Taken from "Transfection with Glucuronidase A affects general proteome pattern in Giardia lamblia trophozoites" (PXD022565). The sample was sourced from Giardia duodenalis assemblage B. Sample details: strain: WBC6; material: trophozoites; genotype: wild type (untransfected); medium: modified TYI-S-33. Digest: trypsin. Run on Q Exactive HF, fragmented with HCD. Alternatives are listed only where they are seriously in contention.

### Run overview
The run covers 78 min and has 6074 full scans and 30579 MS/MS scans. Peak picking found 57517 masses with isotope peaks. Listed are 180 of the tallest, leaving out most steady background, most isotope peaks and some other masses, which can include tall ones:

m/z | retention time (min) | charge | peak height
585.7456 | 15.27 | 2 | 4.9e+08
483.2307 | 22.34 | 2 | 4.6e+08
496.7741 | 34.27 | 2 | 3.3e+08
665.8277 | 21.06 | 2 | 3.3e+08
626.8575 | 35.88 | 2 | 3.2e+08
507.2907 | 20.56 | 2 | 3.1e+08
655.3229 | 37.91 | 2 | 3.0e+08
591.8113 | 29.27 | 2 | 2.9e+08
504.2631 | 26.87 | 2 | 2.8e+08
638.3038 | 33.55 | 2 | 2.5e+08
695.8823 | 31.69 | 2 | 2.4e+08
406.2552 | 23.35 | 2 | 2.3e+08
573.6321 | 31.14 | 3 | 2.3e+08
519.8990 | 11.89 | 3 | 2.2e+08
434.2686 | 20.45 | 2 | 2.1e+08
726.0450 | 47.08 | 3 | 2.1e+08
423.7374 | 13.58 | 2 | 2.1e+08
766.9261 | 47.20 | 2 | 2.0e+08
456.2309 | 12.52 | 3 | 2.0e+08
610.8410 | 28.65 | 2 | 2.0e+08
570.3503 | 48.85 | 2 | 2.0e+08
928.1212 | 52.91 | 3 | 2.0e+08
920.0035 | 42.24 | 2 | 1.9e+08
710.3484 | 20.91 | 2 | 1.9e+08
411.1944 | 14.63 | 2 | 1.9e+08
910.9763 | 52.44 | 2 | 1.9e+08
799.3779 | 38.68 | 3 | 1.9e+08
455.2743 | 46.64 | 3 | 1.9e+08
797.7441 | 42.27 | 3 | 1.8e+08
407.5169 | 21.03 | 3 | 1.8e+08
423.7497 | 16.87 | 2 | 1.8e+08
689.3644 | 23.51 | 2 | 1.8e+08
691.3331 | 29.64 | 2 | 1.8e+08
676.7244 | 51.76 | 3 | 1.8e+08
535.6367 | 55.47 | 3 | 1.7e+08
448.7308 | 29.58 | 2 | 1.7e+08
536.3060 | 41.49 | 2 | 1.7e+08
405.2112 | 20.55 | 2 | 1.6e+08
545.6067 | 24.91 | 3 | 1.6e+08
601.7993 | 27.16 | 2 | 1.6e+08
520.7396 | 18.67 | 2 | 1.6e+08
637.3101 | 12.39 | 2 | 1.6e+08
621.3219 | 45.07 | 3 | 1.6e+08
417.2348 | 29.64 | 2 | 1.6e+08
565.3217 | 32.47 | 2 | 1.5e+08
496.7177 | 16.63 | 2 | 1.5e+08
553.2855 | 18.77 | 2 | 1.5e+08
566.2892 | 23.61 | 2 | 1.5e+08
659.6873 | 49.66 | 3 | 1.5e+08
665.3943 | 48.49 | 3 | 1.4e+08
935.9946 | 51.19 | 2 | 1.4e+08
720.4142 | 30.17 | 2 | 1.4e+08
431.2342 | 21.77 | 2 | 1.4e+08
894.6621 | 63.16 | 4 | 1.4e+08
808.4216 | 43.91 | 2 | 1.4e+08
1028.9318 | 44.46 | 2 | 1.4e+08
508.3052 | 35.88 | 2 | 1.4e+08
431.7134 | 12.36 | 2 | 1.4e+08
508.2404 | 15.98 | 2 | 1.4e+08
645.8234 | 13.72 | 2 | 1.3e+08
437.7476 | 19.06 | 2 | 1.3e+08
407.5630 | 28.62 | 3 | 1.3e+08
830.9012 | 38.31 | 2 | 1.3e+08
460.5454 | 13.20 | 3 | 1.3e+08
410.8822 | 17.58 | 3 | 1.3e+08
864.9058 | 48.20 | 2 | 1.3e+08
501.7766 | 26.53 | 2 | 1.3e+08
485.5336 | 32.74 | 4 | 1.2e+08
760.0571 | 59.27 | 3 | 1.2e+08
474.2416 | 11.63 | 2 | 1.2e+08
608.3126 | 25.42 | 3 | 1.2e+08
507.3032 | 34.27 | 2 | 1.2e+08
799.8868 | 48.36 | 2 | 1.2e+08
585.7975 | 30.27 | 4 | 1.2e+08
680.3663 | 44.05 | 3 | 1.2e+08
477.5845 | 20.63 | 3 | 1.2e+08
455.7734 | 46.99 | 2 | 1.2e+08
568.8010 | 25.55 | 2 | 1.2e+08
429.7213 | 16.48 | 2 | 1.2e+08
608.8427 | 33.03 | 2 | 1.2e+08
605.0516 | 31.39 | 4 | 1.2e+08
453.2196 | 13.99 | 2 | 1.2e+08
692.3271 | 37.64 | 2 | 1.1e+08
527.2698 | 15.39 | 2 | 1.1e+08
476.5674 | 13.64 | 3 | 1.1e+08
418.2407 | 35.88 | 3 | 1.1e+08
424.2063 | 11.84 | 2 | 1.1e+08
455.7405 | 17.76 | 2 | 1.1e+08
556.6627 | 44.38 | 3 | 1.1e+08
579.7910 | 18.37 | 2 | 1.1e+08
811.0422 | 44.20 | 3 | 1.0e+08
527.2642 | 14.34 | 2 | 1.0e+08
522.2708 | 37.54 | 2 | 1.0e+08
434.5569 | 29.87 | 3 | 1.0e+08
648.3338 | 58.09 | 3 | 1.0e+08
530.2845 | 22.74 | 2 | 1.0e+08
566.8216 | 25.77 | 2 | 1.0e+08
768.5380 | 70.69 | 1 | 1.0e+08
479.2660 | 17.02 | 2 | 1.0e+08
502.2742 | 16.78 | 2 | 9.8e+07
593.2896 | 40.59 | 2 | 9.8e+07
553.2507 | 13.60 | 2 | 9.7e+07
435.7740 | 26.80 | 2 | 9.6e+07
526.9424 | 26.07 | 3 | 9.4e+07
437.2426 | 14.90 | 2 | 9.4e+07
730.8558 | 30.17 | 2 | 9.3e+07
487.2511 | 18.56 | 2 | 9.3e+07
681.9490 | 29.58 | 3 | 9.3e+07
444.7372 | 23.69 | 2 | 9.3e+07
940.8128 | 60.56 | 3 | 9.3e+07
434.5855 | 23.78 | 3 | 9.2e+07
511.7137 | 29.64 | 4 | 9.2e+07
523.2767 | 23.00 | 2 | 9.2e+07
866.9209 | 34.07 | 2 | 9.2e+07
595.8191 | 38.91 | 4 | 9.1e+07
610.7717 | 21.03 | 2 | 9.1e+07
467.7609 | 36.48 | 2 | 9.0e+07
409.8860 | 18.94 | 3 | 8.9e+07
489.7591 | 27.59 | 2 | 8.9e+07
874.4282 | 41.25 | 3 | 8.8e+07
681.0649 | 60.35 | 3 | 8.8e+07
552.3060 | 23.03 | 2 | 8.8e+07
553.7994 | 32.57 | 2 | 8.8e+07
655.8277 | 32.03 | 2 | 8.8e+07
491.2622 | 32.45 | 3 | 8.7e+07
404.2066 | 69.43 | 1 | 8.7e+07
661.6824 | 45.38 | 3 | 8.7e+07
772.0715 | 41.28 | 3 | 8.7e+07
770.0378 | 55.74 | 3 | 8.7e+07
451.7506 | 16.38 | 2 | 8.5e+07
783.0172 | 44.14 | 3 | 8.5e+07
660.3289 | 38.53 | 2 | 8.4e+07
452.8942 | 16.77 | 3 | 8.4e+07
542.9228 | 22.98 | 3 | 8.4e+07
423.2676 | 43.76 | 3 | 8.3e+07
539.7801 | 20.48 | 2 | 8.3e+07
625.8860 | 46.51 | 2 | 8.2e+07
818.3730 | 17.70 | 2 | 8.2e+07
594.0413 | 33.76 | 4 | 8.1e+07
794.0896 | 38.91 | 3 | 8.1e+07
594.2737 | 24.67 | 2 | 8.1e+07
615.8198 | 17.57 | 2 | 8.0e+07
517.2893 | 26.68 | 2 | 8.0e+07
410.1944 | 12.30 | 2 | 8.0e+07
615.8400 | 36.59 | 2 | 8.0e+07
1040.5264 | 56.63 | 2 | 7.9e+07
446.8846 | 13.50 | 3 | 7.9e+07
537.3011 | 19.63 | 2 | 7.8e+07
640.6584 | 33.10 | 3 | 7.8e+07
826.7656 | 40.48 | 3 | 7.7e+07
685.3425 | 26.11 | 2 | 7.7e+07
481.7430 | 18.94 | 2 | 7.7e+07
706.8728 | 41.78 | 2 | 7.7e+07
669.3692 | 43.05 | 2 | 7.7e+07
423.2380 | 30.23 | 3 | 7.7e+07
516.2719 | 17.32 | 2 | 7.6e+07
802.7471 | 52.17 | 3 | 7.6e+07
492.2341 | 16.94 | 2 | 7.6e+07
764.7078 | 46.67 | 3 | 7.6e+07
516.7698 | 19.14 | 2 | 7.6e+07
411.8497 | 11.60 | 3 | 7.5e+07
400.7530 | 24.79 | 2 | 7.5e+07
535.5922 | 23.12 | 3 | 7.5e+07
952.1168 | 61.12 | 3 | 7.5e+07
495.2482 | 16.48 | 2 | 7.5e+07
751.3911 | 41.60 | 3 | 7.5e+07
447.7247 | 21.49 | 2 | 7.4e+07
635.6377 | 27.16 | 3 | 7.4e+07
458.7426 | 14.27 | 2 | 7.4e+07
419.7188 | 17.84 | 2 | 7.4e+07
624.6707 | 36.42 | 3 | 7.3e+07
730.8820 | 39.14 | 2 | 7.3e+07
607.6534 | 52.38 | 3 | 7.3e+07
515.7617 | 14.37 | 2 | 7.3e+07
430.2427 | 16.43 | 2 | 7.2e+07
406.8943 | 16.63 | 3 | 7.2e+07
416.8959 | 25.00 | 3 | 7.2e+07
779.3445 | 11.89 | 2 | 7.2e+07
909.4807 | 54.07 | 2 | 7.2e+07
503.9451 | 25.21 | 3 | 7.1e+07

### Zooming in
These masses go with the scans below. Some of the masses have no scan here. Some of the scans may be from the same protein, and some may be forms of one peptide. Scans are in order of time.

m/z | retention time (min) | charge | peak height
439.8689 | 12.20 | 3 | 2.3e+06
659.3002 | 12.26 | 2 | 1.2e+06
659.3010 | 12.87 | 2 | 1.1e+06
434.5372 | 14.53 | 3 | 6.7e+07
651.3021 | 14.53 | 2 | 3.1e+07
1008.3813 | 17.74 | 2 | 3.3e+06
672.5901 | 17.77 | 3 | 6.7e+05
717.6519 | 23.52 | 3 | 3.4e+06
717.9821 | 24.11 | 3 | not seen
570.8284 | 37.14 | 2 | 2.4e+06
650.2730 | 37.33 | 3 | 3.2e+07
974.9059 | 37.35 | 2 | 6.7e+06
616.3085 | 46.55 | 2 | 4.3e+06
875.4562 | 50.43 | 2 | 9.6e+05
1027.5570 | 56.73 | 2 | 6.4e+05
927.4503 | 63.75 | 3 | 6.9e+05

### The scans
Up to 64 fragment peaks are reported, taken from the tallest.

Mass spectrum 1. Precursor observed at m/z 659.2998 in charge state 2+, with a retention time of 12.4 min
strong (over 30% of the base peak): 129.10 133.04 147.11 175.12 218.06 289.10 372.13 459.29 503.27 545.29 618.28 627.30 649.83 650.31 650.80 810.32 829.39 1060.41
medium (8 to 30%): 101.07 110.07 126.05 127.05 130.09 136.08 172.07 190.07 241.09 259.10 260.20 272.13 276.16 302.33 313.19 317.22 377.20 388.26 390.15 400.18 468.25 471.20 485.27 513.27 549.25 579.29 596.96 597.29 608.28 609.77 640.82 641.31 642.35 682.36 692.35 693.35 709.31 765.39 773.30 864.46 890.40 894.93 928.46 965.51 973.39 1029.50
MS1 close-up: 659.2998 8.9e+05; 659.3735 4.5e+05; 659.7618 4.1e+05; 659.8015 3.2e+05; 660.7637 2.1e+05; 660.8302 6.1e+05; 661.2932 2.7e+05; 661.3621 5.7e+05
Putative IDs:
- C(cam)GATVM(ox)HPATEK	0.99
Annotation:
289.10 b3
545.29 y5
129.10 y1-18
218.06 b2
147.11 y1
133.04 a1
829.39 y7
372.13 b4-18
1029.50 y9
765.39 y7-64
130.09 y1-17
965.51 y9-64
682.36 y6
928.46 y8
377.20 y3
773.30 b7
390.15 b4
110.07 imm. H
471.20 b9^2+
864.46 y8-64
190.07 a2
709.31 b7-64
579.29 y11^2+
276.16 y2

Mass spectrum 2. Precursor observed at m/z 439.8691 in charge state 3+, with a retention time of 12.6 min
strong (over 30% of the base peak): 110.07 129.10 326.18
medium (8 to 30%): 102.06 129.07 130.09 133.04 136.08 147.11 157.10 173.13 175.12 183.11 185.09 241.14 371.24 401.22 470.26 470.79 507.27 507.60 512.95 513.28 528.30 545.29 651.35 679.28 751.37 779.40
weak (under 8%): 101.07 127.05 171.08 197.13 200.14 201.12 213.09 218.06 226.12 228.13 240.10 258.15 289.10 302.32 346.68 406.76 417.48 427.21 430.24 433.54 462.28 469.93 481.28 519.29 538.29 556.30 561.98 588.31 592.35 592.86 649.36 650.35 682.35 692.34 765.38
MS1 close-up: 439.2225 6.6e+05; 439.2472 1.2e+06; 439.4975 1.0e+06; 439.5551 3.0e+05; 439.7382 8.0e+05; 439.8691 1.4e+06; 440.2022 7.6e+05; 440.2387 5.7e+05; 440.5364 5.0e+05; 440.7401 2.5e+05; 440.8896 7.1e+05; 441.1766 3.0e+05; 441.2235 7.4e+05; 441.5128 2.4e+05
The same neutral mass as scan 1, at another charge and at about the same time. The peaks in common include scan 1's b2, b3, y1, y5 and y6.
Putative IDs:
- C(cam)GATVM(ox)HPATEK	0.90
Annotation:
129.10 y1-18
110.07 imm. H
147.11 y1
102.06 imm. E
133.04 a1
545.29 y5
130.09 y1-17
289.10 b3
218.06 b2
258.15 y2-18
765.38 y7-64
682.35 y6

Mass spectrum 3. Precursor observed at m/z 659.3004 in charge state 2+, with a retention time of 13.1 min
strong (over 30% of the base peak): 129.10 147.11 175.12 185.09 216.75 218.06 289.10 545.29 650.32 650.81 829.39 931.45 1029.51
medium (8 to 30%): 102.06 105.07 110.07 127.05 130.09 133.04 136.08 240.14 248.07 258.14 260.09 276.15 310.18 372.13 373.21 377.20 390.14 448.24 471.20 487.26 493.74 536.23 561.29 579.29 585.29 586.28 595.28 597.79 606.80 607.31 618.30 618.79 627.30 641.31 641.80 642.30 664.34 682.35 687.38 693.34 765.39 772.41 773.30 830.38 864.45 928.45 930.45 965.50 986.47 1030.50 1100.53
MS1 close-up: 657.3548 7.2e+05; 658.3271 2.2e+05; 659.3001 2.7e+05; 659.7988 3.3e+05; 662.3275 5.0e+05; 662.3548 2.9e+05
Same neutral mass as scan 2, at another charge and at about the same time. Recurring here: scan 2's b2, b3, y1, y5 and y6.
Putative IDs:
- C(cam)GATVM(ox)HPATEK	0.99
Annotation:
129.10 y1-18
289.10 b3
545.29 y5
218.06 b2
147.11 y1
1029.51 y9
829.39 y7
928.45 y8
627.30 p-64^2+
130.09 y1-17
965.50 y9-64
372.13 b4-18
682.35 y6
765.39 y7-64
110.07 imm. H
133.04 a1
377.20 y3
471.20 b9^2+
864.45 y8-64
390.14 b4
276.15 y2
258.14 y2-18
1100.53 y10
102.06 imm. E
773.30 b7
664.34 y6-18
579.29 y11^2+
448.24 y4

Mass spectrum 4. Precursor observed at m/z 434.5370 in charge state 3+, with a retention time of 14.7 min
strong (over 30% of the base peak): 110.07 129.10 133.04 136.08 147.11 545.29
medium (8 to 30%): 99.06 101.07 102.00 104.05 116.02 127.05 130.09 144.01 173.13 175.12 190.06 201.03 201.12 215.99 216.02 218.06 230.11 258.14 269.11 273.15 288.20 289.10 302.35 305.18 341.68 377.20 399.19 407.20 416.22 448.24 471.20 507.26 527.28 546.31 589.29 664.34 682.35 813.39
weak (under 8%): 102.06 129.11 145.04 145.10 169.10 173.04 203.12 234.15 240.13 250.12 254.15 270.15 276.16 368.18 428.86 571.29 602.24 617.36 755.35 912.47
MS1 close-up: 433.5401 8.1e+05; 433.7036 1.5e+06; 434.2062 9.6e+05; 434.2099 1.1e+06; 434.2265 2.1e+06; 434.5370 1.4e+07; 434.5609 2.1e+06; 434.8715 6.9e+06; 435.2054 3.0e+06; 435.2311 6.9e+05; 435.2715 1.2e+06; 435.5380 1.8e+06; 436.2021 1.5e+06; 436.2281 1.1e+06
Against scan 1, the neutral mass is about 16.00 Da lighter. The peaks in common include scan 1's b2, b3, y1, y2, y3, y5 and y6. Shifted by that mass, divided by the ion's charge: that scan's y7 to 813.39, y8 to 912.47, y11^2+ to 571.29.
Putative IDs:
- C(cam)GATVMHPATEK	0.99
Annotation:
110.07 imm. H
545.29 y5
129.10 y1-18
133.04 a1
147.11 y1
104.05 imm. M
130.09 y1-17
173.13 int. TV-28
218.06 b2
813.39 y7
682.35 y6
289.10 b3
407.20 y7^2+
471.20 b5-18
377.20 y3
269.11 int. MH
507.26 y9^2+
341.68 y6^2+
399.19 int. PATE
201.12 int. TV
527.28 y5-18
230.11 int. GAT
664.34 y6-18
273.15 y5^2+
190.06 a2
258.14 y2-18
448.24 y4
368.18 int. VMH
912.47 y8
270.15 int. PAT
102.06 imm. E
428.86 p-17^3+
571.29 y11^2+
276.16 y2
169.10 int. PA
602.24 b6-18

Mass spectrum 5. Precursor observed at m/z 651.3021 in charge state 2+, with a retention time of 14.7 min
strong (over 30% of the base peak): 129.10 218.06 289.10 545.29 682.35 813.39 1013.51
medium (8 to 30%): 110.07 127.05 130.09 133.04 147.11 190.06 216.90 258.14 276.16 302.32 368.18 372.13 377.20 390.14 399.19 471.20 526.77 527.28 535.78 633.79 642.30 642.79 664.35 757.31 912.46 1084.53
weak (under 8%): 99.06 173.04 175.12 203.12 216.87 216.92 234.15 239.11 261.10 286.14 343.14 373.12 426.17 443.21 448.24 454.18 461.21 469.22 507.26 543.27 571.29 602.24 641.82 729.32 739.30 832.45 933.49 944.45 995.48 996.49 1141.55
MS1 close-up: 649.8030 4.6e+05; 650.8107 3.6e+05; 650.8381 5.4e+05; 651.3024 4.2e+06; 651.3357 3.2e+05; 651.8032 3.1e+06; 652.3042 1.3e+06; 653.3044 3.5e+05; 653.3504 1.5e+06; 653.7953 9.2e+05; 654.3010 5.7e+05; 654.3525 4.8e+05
The same neutral mass as scan 4, at another charge and at about the same time. Recurring here: scan 4's y3, y4, y5, y6, y7, y8, y9^2+ and y11^2+.
Putative IDs:
- C(cam)GATVMHPATEK	0.99
Annotation:
545.29 y5
289.10 b3
218.06 b2
813.39 y7
1013.51 y9
129.10 y1-18
682.35 y6
372.13 b4-18
133.04 a1
147.11 y1
912.46 y8
110.07 imm. H
642.79 p-17^2+
757.31 b7
642.30 p-18^2+
471.20 b5-18
527.28 y5-18
377.20 y3
130.09 y1-17
390.14 b4
368.18 int. VMH
258.14 y2-18
276.16 y2
190.06 a2
399.19 int. PATE
729.32 a7
602.24 b6-18
469.22 int. TVMH
261.10 a3
739.30 b7-18
571.29 y11^2+
448.24 y4
507.26 y9^2+

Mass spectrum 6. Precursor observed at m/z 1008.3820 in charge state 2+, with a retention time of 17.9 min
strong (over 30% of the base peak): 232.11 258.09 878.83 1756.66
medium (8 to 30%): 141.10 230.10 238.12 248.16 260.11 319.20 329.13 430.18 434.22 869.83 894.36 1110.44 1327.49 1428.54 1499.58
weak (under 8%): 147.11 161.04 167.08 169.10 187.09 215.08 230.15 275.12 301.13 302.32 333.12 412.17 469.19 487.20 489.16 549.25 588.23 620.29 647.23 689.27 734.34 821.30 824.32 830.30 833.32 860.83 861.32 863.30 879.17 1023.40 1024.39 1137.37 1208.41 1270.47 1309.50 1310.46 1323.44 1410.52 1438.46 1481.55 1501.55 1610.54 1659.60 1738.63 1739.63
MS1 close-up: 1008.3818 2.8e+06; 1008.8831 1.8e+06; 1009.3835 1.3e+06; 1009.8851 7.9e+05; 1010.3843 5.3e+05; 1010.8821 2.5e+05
Putative IDs:
- C(cam)VPC(cam)ATGC(cam)SEC(cam)NADDATK	0.99
Annotation:
878.83 y16^2+
232.11 a2
258.09 int. PC(cam)
1756.66 y16
329.13 int. PC(cam)A
1327.49 y12
1428.54 y13
260.11 b2
1499.58 y14
230.10 int. PC(cam)-28
1110.44 y10
430.18 int. PC(cam)AT
869.83 y16-18^2+
434.22 y4
894.36 y8
248.16 y2
319.20 y3
549.25 y5
147.11 y1
1270.47 y11
1023.40 y9
620.29 y6
647.23 int. PC(cam)ATGC(cam)
1659.60 y15
830.30 y15^2+
1739.63 y16-17
487.20 int. PC(cam)ATG
588.23 b5
1410.52 y13-18
230.15 y2-18
689.27 b6
1481.55 y14-18
821.30 y15-18^2+
333.12 int. C(cam)AT
1310.46 y12-17

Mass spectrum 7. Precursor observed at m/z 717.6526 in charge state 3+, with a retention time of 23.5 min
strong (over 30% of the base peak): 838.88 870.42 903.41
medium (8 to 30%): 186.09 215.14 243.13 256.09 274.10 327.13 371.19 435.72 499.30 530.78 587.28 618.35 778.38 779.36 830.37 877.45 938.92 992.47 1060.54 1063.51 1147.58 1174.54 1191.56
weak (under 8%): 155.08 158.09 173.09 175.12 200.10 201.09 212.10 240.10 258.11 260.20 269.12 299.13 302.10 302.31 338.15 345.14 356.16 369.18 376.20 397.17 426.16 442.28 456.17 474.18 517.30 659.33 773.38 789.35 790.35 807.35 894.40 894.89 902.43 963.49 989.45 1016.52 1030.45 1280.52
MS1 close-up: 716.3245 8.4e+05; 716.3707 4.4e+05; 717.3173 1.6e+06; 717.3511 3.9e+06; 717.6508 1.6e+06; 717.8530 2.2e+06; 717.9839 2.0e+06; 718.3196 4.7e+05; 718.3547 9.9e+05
Putative IDs:
- GDTAEPTREYC(cam)PNC(cam)GPGIR with an M+1 precursor	0.99
Annotation:
838.88 y14^2+
870.42 y8
903.41 y15^2+
938.92 y16^2+
256.09 b3-18
830.37 y14-17^2+
435.72 y8^2+
327.13 b4-18
274.10 b3
499.30 y5
173.09 int. TA
659.33 y6
175.12 y1
773.38 y7
1030.45 y9
474.18 b5
158.09 y1-17
894.89 y15-17^2+
456.17 b5-18
442.28 y4
155.08 int. GP
212.10 int. PN
989.45 y17^2+
790.35 y13^2+
807.35 int. PTREYC(cam)
201.09 int. AE
894.40 y15-18^2+
345.14 b4
1280.52 b11

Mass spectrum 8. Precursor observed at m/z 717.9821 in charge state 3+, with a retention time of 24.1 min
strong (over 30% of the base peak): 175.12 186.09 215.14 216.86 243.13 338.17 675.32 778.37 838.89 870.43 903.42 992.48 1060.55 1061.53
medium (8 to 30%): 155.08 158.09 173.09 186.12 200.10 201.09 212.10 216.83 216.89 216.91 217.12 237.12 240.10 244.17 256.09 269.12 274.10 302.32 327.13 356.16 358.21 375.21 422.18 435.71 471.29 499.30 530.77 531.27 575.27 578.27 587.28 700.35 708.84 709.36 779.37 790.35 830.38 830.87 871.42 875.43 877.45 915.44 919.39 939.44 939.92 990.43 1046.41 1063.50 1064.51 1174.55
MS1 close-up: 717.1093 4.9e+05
Putative IDs:
- GDTAEPTREYC(cam)PNC(cam)GPGIR with an M+2 precursor	0.90
Annotation:
838.89 y14^2+
870.43 y8
175.12 y1
903.42 y15^2+
790.35 y13^2+
256.09 b3-18
327.13 b4-18
274.10 b3
435.71 y8^2+
830.38 y14-17^2+
499.30 y5
158.09 y1-17
212.10 int. GPG

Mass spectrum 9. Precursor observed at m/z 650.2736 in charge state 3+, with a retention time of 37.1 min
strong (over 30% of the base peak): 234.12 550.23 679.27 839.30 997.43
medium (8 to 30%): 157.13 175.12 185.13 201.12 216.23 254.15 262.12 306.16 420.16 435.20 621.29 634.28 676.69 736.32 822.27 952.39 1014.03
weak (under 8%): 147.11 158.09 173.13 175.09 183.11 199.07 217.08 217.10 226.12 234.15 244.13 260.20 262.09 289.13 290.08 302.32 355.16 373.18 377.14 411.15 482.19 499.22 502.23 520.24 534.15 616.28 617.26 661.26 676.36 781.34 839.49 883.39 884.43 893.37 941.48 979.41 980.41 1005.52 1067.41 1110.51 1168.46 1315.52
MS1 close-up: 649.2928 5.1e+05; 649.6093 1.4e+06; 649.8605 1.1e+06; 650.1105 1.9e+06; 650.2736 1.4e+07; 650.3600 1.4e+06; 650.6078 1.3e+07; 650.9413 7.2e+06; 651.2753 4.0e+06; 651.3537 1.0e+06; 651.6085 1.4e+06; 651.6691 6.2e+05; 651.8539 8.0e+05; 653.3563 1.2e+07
Putative IDs:
- NFDKEFTDIC(cam)EDEMR	0.99
Annotation:
839.30 y6
679.27 y5
550.23 y4
997.43 b8
234.12 a2
306.16 y2
435.20 y3
952.39 y7
262.12 b2
175.12 y1
420.16 y6^2+
822.27 y6-17
634.28 b5
1067.41 y8
661.26 y5-18
980.41 b8-17
979.41 b8-18
411.15 y6-18^2+
290.08 int. C(cam)E
617.26 b5-17
1168.46 y9
520.24 int. FDKE
1315.52 y10
377.14 b3
217.08 int. TD
244.13 int. DK
1110.51 b9
158.09 y1-17
289.13 y2-17
616.28 b5-18
499.22 b8^2+
199.07 int. TD-18

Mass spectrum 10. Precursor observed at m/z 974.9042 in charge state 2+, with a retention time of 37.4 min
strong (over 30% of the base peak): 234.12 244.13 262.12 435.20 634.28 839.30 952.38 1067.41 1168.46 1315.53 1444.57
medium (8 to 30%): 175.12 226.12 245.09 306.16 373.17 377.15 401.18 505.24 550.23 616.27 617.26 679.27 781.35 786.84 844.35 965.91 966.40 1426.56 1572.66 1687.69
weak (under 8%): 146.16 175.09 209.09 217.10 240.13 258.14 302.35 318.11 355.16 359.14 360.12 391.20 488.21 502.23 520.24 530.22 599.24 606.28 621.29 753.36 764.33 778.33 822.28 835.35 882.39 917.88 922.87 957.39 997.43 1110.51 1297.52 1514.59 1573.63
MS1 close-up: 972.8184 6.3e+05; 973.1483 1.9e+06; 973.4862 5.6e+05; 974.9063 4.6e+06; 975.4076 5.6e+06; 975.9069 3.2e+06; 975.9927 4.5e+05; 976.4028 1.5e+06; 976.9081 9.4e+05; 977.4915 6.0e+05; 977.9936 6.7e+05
The same neutral mass as scan 9, at another charge and at about the same time. Shared peaks include that scan's y3, y4, y5, y6, y7, y8, y9 and y10.
Putative IDs:
- NFDKEFTDIC(cam)EDEMR	0.99
Annotation:
1315.53 y10
1444.57 y11
1168.46 y9
952.38 y7
234.12 a2
262.12 b2
1067.41 y8
839.30 y6
634.28 b5
244.13 int. DK
435.20 y3
306.16 y2
966.40 p-17^2+
377.15 b3
786.84 y12^2+
616.27 b5-18
617.26 b5-17
844.35 y13^2+
1572.66 y12
550.23 y4
781.35 b6
175.12 y1
1426.56 y11-18
1687.69 y13
505.24 b4
373.17 int. DKE
679.27 y5
965.91 p-18^2+
245.09 b2-17
997.43 b8
520.24 int. FDKE
917.88 y14^2+
360.12 b3-17
355.16 int. DKE-18
240.13 int. KE-18
488.21 b4-17
882.39 b7
1297.52 y10-18
753.36 a6
391.20 int. FDK
359.14 b3-18
764.33 b6-17
835.35 y13-18^2+
822.28 y6-17
1110.51 b9
258.14 int. KE

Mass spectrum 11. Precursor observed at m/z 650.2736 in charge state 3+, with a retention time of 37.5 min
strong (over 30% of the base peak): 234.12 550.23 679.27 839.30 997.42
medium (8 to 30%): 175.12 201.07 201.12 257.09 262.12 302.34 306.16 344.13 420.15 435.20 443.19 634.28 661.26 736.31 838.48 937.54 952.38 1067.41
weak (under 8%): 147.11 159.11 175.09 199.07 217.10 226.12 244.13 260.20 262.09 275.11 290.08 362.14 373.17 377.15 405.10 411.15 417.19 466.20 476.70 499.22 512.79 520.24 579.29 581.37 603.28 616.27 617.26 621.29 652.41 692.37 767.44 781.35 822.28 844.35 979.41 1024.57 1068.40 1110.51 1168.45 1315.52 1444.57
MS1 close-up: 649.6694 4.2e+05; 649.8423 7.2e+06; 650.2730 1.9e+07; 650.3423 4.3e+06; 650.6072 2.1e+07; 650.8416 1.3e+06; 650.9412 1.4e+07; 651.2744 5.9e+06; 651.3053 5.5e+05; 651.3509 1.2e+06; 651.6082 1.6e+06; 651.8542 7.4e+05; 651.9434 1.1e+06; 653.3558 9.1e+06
The same precursor as scan 9 and at about the same time. The peaks in common include that scan's y4, y5, y6, y6^2+, y7, y8, y9 and y10.
Putative IDs:
- NFDKEFTDIC(cam)EDEMR	0.99
Annotation:
839.30 y6
679.27 y5
550.23 y4
997.42 b8
234.12 a2
306.16 y2
435.20 y3
175.12 y1
952.38 y7
420.15 y6^2+
262.12 b2
1067.41 y8
661.26 y5-18
634.28 b5
979.41 b8-18
1168.45 y9
244.13 int. DK
781.35 b6
822.28 y6-17
290.08 int. C(cam)E
411.15 y6-18^2+
1315.52 y10
373.17 int. DKE
1110.51 b9
617.26 b5-17
377.15 b3
417.19 y3-18
405.10 int. C(cam)ED
844.35 y13^2+
520.24 int. FDKE
616.27 b5-18
476.70 y7^2+
499.22 b8^2+
1444.57 y11

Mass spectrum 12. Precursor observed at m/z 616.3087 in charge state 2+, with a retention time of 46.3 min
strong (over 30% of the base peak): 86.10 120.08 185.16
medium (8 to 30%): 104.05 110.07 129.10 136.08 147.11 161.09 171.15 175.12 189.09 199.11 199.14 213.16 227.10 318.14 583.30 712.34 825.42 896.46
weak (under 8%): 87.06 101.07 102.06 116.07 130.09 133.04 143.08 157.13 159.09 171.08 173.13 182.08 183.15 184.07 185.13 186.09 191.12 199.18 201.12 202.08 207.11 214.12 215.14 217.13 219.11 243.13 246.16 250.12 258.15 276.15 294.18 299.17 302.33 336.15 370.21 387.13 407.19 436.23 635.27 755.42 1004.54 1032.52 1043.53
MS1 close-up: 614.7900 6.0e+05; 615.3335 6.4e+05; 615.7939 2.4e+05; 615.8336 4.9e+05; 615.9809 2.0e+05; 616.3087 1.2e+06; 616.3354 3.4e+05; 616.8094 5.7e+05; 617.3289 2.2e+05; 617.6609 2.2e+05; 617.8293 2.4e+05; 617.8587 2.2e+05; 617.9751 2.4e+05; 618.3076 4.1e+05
Putative IDs:
- TSFALEFGGFR	0.99
Annotation:
86.10 imm. L/I
120.08 imm. F
825.42 y7
712.34 y6
583.30 y5
896.46 y8
318.14 b3-18
175.12 y1
161.09 a2
189.09 b2
219.11 int. FA
436.23 y4
1043.53 y9
191.12 int. FA-28
336.15 b3
185.13 int. AL
157.13 int. AL-28
102.06 imm. E
215.14 int. LE-28
171.08 b2-18
243.13 int. LE
407.19 b4

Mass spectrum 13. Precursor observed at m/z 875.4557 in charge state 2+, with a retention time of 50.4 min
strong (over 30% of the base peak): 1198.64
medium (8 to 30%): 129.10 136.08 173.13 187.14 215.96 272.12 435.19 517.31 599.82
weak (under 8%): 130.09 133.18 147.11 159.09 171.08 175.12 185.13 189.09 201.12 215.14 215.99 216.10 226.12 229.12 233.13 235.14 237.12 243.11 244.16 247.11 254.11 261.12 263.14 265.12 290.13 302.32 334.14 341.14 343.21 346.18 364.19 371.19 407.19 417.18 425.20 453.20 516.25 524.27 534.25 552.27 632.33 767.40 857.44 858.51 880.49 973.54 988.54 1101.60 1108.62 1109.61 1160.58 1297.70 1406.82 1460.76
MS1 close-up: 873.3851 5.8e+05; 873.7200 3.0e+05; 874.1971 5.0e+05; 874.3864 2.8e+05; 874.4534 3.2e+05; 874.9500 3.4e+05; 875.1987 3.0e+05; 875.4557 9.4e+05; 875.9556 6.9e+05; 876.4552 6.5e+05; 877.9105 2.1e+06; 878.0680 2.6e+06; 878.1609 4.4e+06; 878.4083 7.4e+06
Putative IDs:
- TSTYVPQDLIDQLTR	0.99
Annotation:
1198.64 y10
435.19 b4-18
272.12 b3-18
136.08 imm. Y
599.82 y10^2+
517.31 y4
187.14 int. LT-28
201.12 int. DL-28
453.20 b4
265.12 int. TY
1297.70 y11
858.51 y7
534.25 b5-18
175.12 y1
973.54 y8
425.20 a4
226.12 int. PQ
552.27 b5
364.19 int. TYV
237.12 int. TY-28
524.27 a5
290.13 b3
229.12 int. DL
632.33 y5
215.14 int. LT
346.18 int. TYV-18
235.14 int. YV-28
247.11 int. TY-18
1101.60 y9
171.08 b2-18
189.09 b2
1460.76 y12
263.14 int. YV
341.14 int. PQD

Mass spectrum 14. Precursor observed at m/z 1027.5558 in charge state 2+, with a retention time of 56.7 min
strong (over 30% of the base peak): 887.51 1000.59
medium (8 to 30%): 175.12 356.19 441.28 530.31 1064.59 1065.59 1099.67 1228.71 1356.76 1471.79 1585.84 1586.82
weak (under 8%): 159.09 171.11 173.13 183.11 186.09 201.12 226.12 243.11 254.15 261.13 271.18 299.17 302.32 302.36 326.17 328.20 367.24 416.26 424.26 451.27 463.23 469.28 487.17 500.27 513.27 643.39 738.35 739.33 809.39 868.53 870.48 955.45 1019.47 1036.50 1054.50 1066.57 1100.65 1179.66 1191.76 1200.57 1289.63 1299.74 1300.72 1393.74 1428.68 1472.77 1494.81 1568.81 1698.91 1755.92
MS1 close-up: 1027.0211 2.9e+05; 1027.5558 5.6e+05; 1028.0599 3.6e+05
Putative IDs:
- GGALGINDGAEVIPFINQLR	0.99
Annotation:
887.51 y7
1000.59 y8
1585.84 y14
1356.76 y12
1099.67 y9
1228.71 y10
356.19 b5
1471.79 y13
530.31 y4
441.28 a6
175.12 y1
1299.74 y11
469.28 b6
328.20 a5
243.11 int. NQ
186.09 b3
299.17 b4
1698.91 y15
271.18 y2-17
643.39 y5
1755.92 y16
738.35 b9-17
1054.50 b12
1568.81 y14-17
171.11 int. LG
870.48 y7-17
513.27 y4-17
451.27 b6-18
955.45 b11
1036.50 b12-18
416.26 y3
809.39 b10-17

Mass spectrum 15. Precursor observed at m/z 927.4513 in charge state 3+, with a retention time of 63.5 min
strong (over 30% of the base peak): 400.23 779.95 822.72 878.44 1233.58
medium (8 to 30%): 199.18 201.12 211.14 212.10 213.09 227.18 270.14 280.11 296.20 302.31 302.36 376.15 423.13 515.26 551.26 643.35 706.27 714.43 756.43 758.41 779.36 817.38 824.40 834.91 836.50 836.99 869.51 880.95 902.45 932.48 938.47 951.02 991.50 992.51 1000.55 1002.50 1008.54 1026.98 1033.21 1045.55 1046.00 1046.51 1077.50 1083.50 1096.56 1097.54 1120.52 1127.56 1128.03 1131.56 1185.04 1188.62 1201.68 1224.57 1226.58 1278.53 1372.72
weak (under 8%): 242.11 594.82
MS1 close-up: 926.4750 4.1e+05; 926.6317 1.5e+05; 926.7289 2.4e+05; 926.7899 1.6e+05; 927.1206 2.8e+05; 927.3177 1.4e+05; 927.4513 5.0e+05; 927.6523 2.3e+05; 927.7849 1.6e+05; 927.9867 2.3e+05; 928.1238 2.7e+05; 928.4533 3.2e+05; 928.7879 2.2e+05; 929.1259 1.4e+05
Putative IDs:
- ISLPDYSQDLC(cam)DAIGMMLIKDPQR with an M+1 precursor	0.99
Annotation:
400.23 y3
1233.58 y21^2+
822.72 y21^3+
201.12 b2
1188.62 y10
213.09 int. PD
938.47 y16^2+
1127.56 y19^2+
227.18 int. LI
296.20 b3-18
1046.00 y18^2+
1000.55 y8
199.18 int. LI-28
643.35 y5
376.15 int. PDY
515.26 y4
756.43 y6
880.95 y15^2+
869.51 y7
1185.04 y20^2+
1372.72 y12
1224.57 y21-18^2+
706.27 int. PDYSQD
824.40 y14^2+
1002.50 y17^2+
211.14 int. LP
594.82 y10^2+

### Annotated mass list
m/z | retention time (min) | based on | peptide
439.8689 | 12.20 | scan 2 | C(cam)GATVM(ox)HPATEK
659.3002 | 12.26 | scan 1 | C(cam)GATVM(ox)HPATEK
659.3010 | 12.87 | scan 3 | C(cam)GATVM(ox)HPATEK
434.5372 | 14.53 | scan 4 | C(cam)GATVMHPATEK
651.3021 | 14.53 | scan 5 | C(cam)GATVMHPATEK
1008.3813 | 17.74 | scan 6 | C(cam)VPC(cam)ATGC(cam)SEC(cam)NADDATK
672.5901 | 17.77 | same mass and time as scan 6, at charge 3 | C(cam)VPC(cam)ATGC(cam)SEC(cam)NADDATK
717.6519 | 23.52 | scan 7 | GDTAEPTREYC(cam)PNC(cam)GPGIR with an M+1 precursor
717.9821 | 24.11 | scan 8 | GDTAEPTREYC(cam)PNC(cam)GPGIR with an M+2 precursor
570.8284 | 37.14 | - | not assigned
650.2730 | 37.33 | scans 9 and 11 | NFDKEFTDIC(cam)EDEMR
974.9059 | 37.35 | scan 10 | NFDKEFTDIC(cam)EDEMR
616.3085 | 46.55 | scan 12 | TSFALEFGGFR
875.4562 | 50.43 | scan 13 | TSTYVPQDLIDQLTR
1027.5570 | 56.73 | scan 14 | GGALGINDGAEVIPFINQLR
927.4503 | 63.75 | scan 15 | ISLPDYSQDLC(cam)DAIGMMLIKDPQR with an M+1 precursor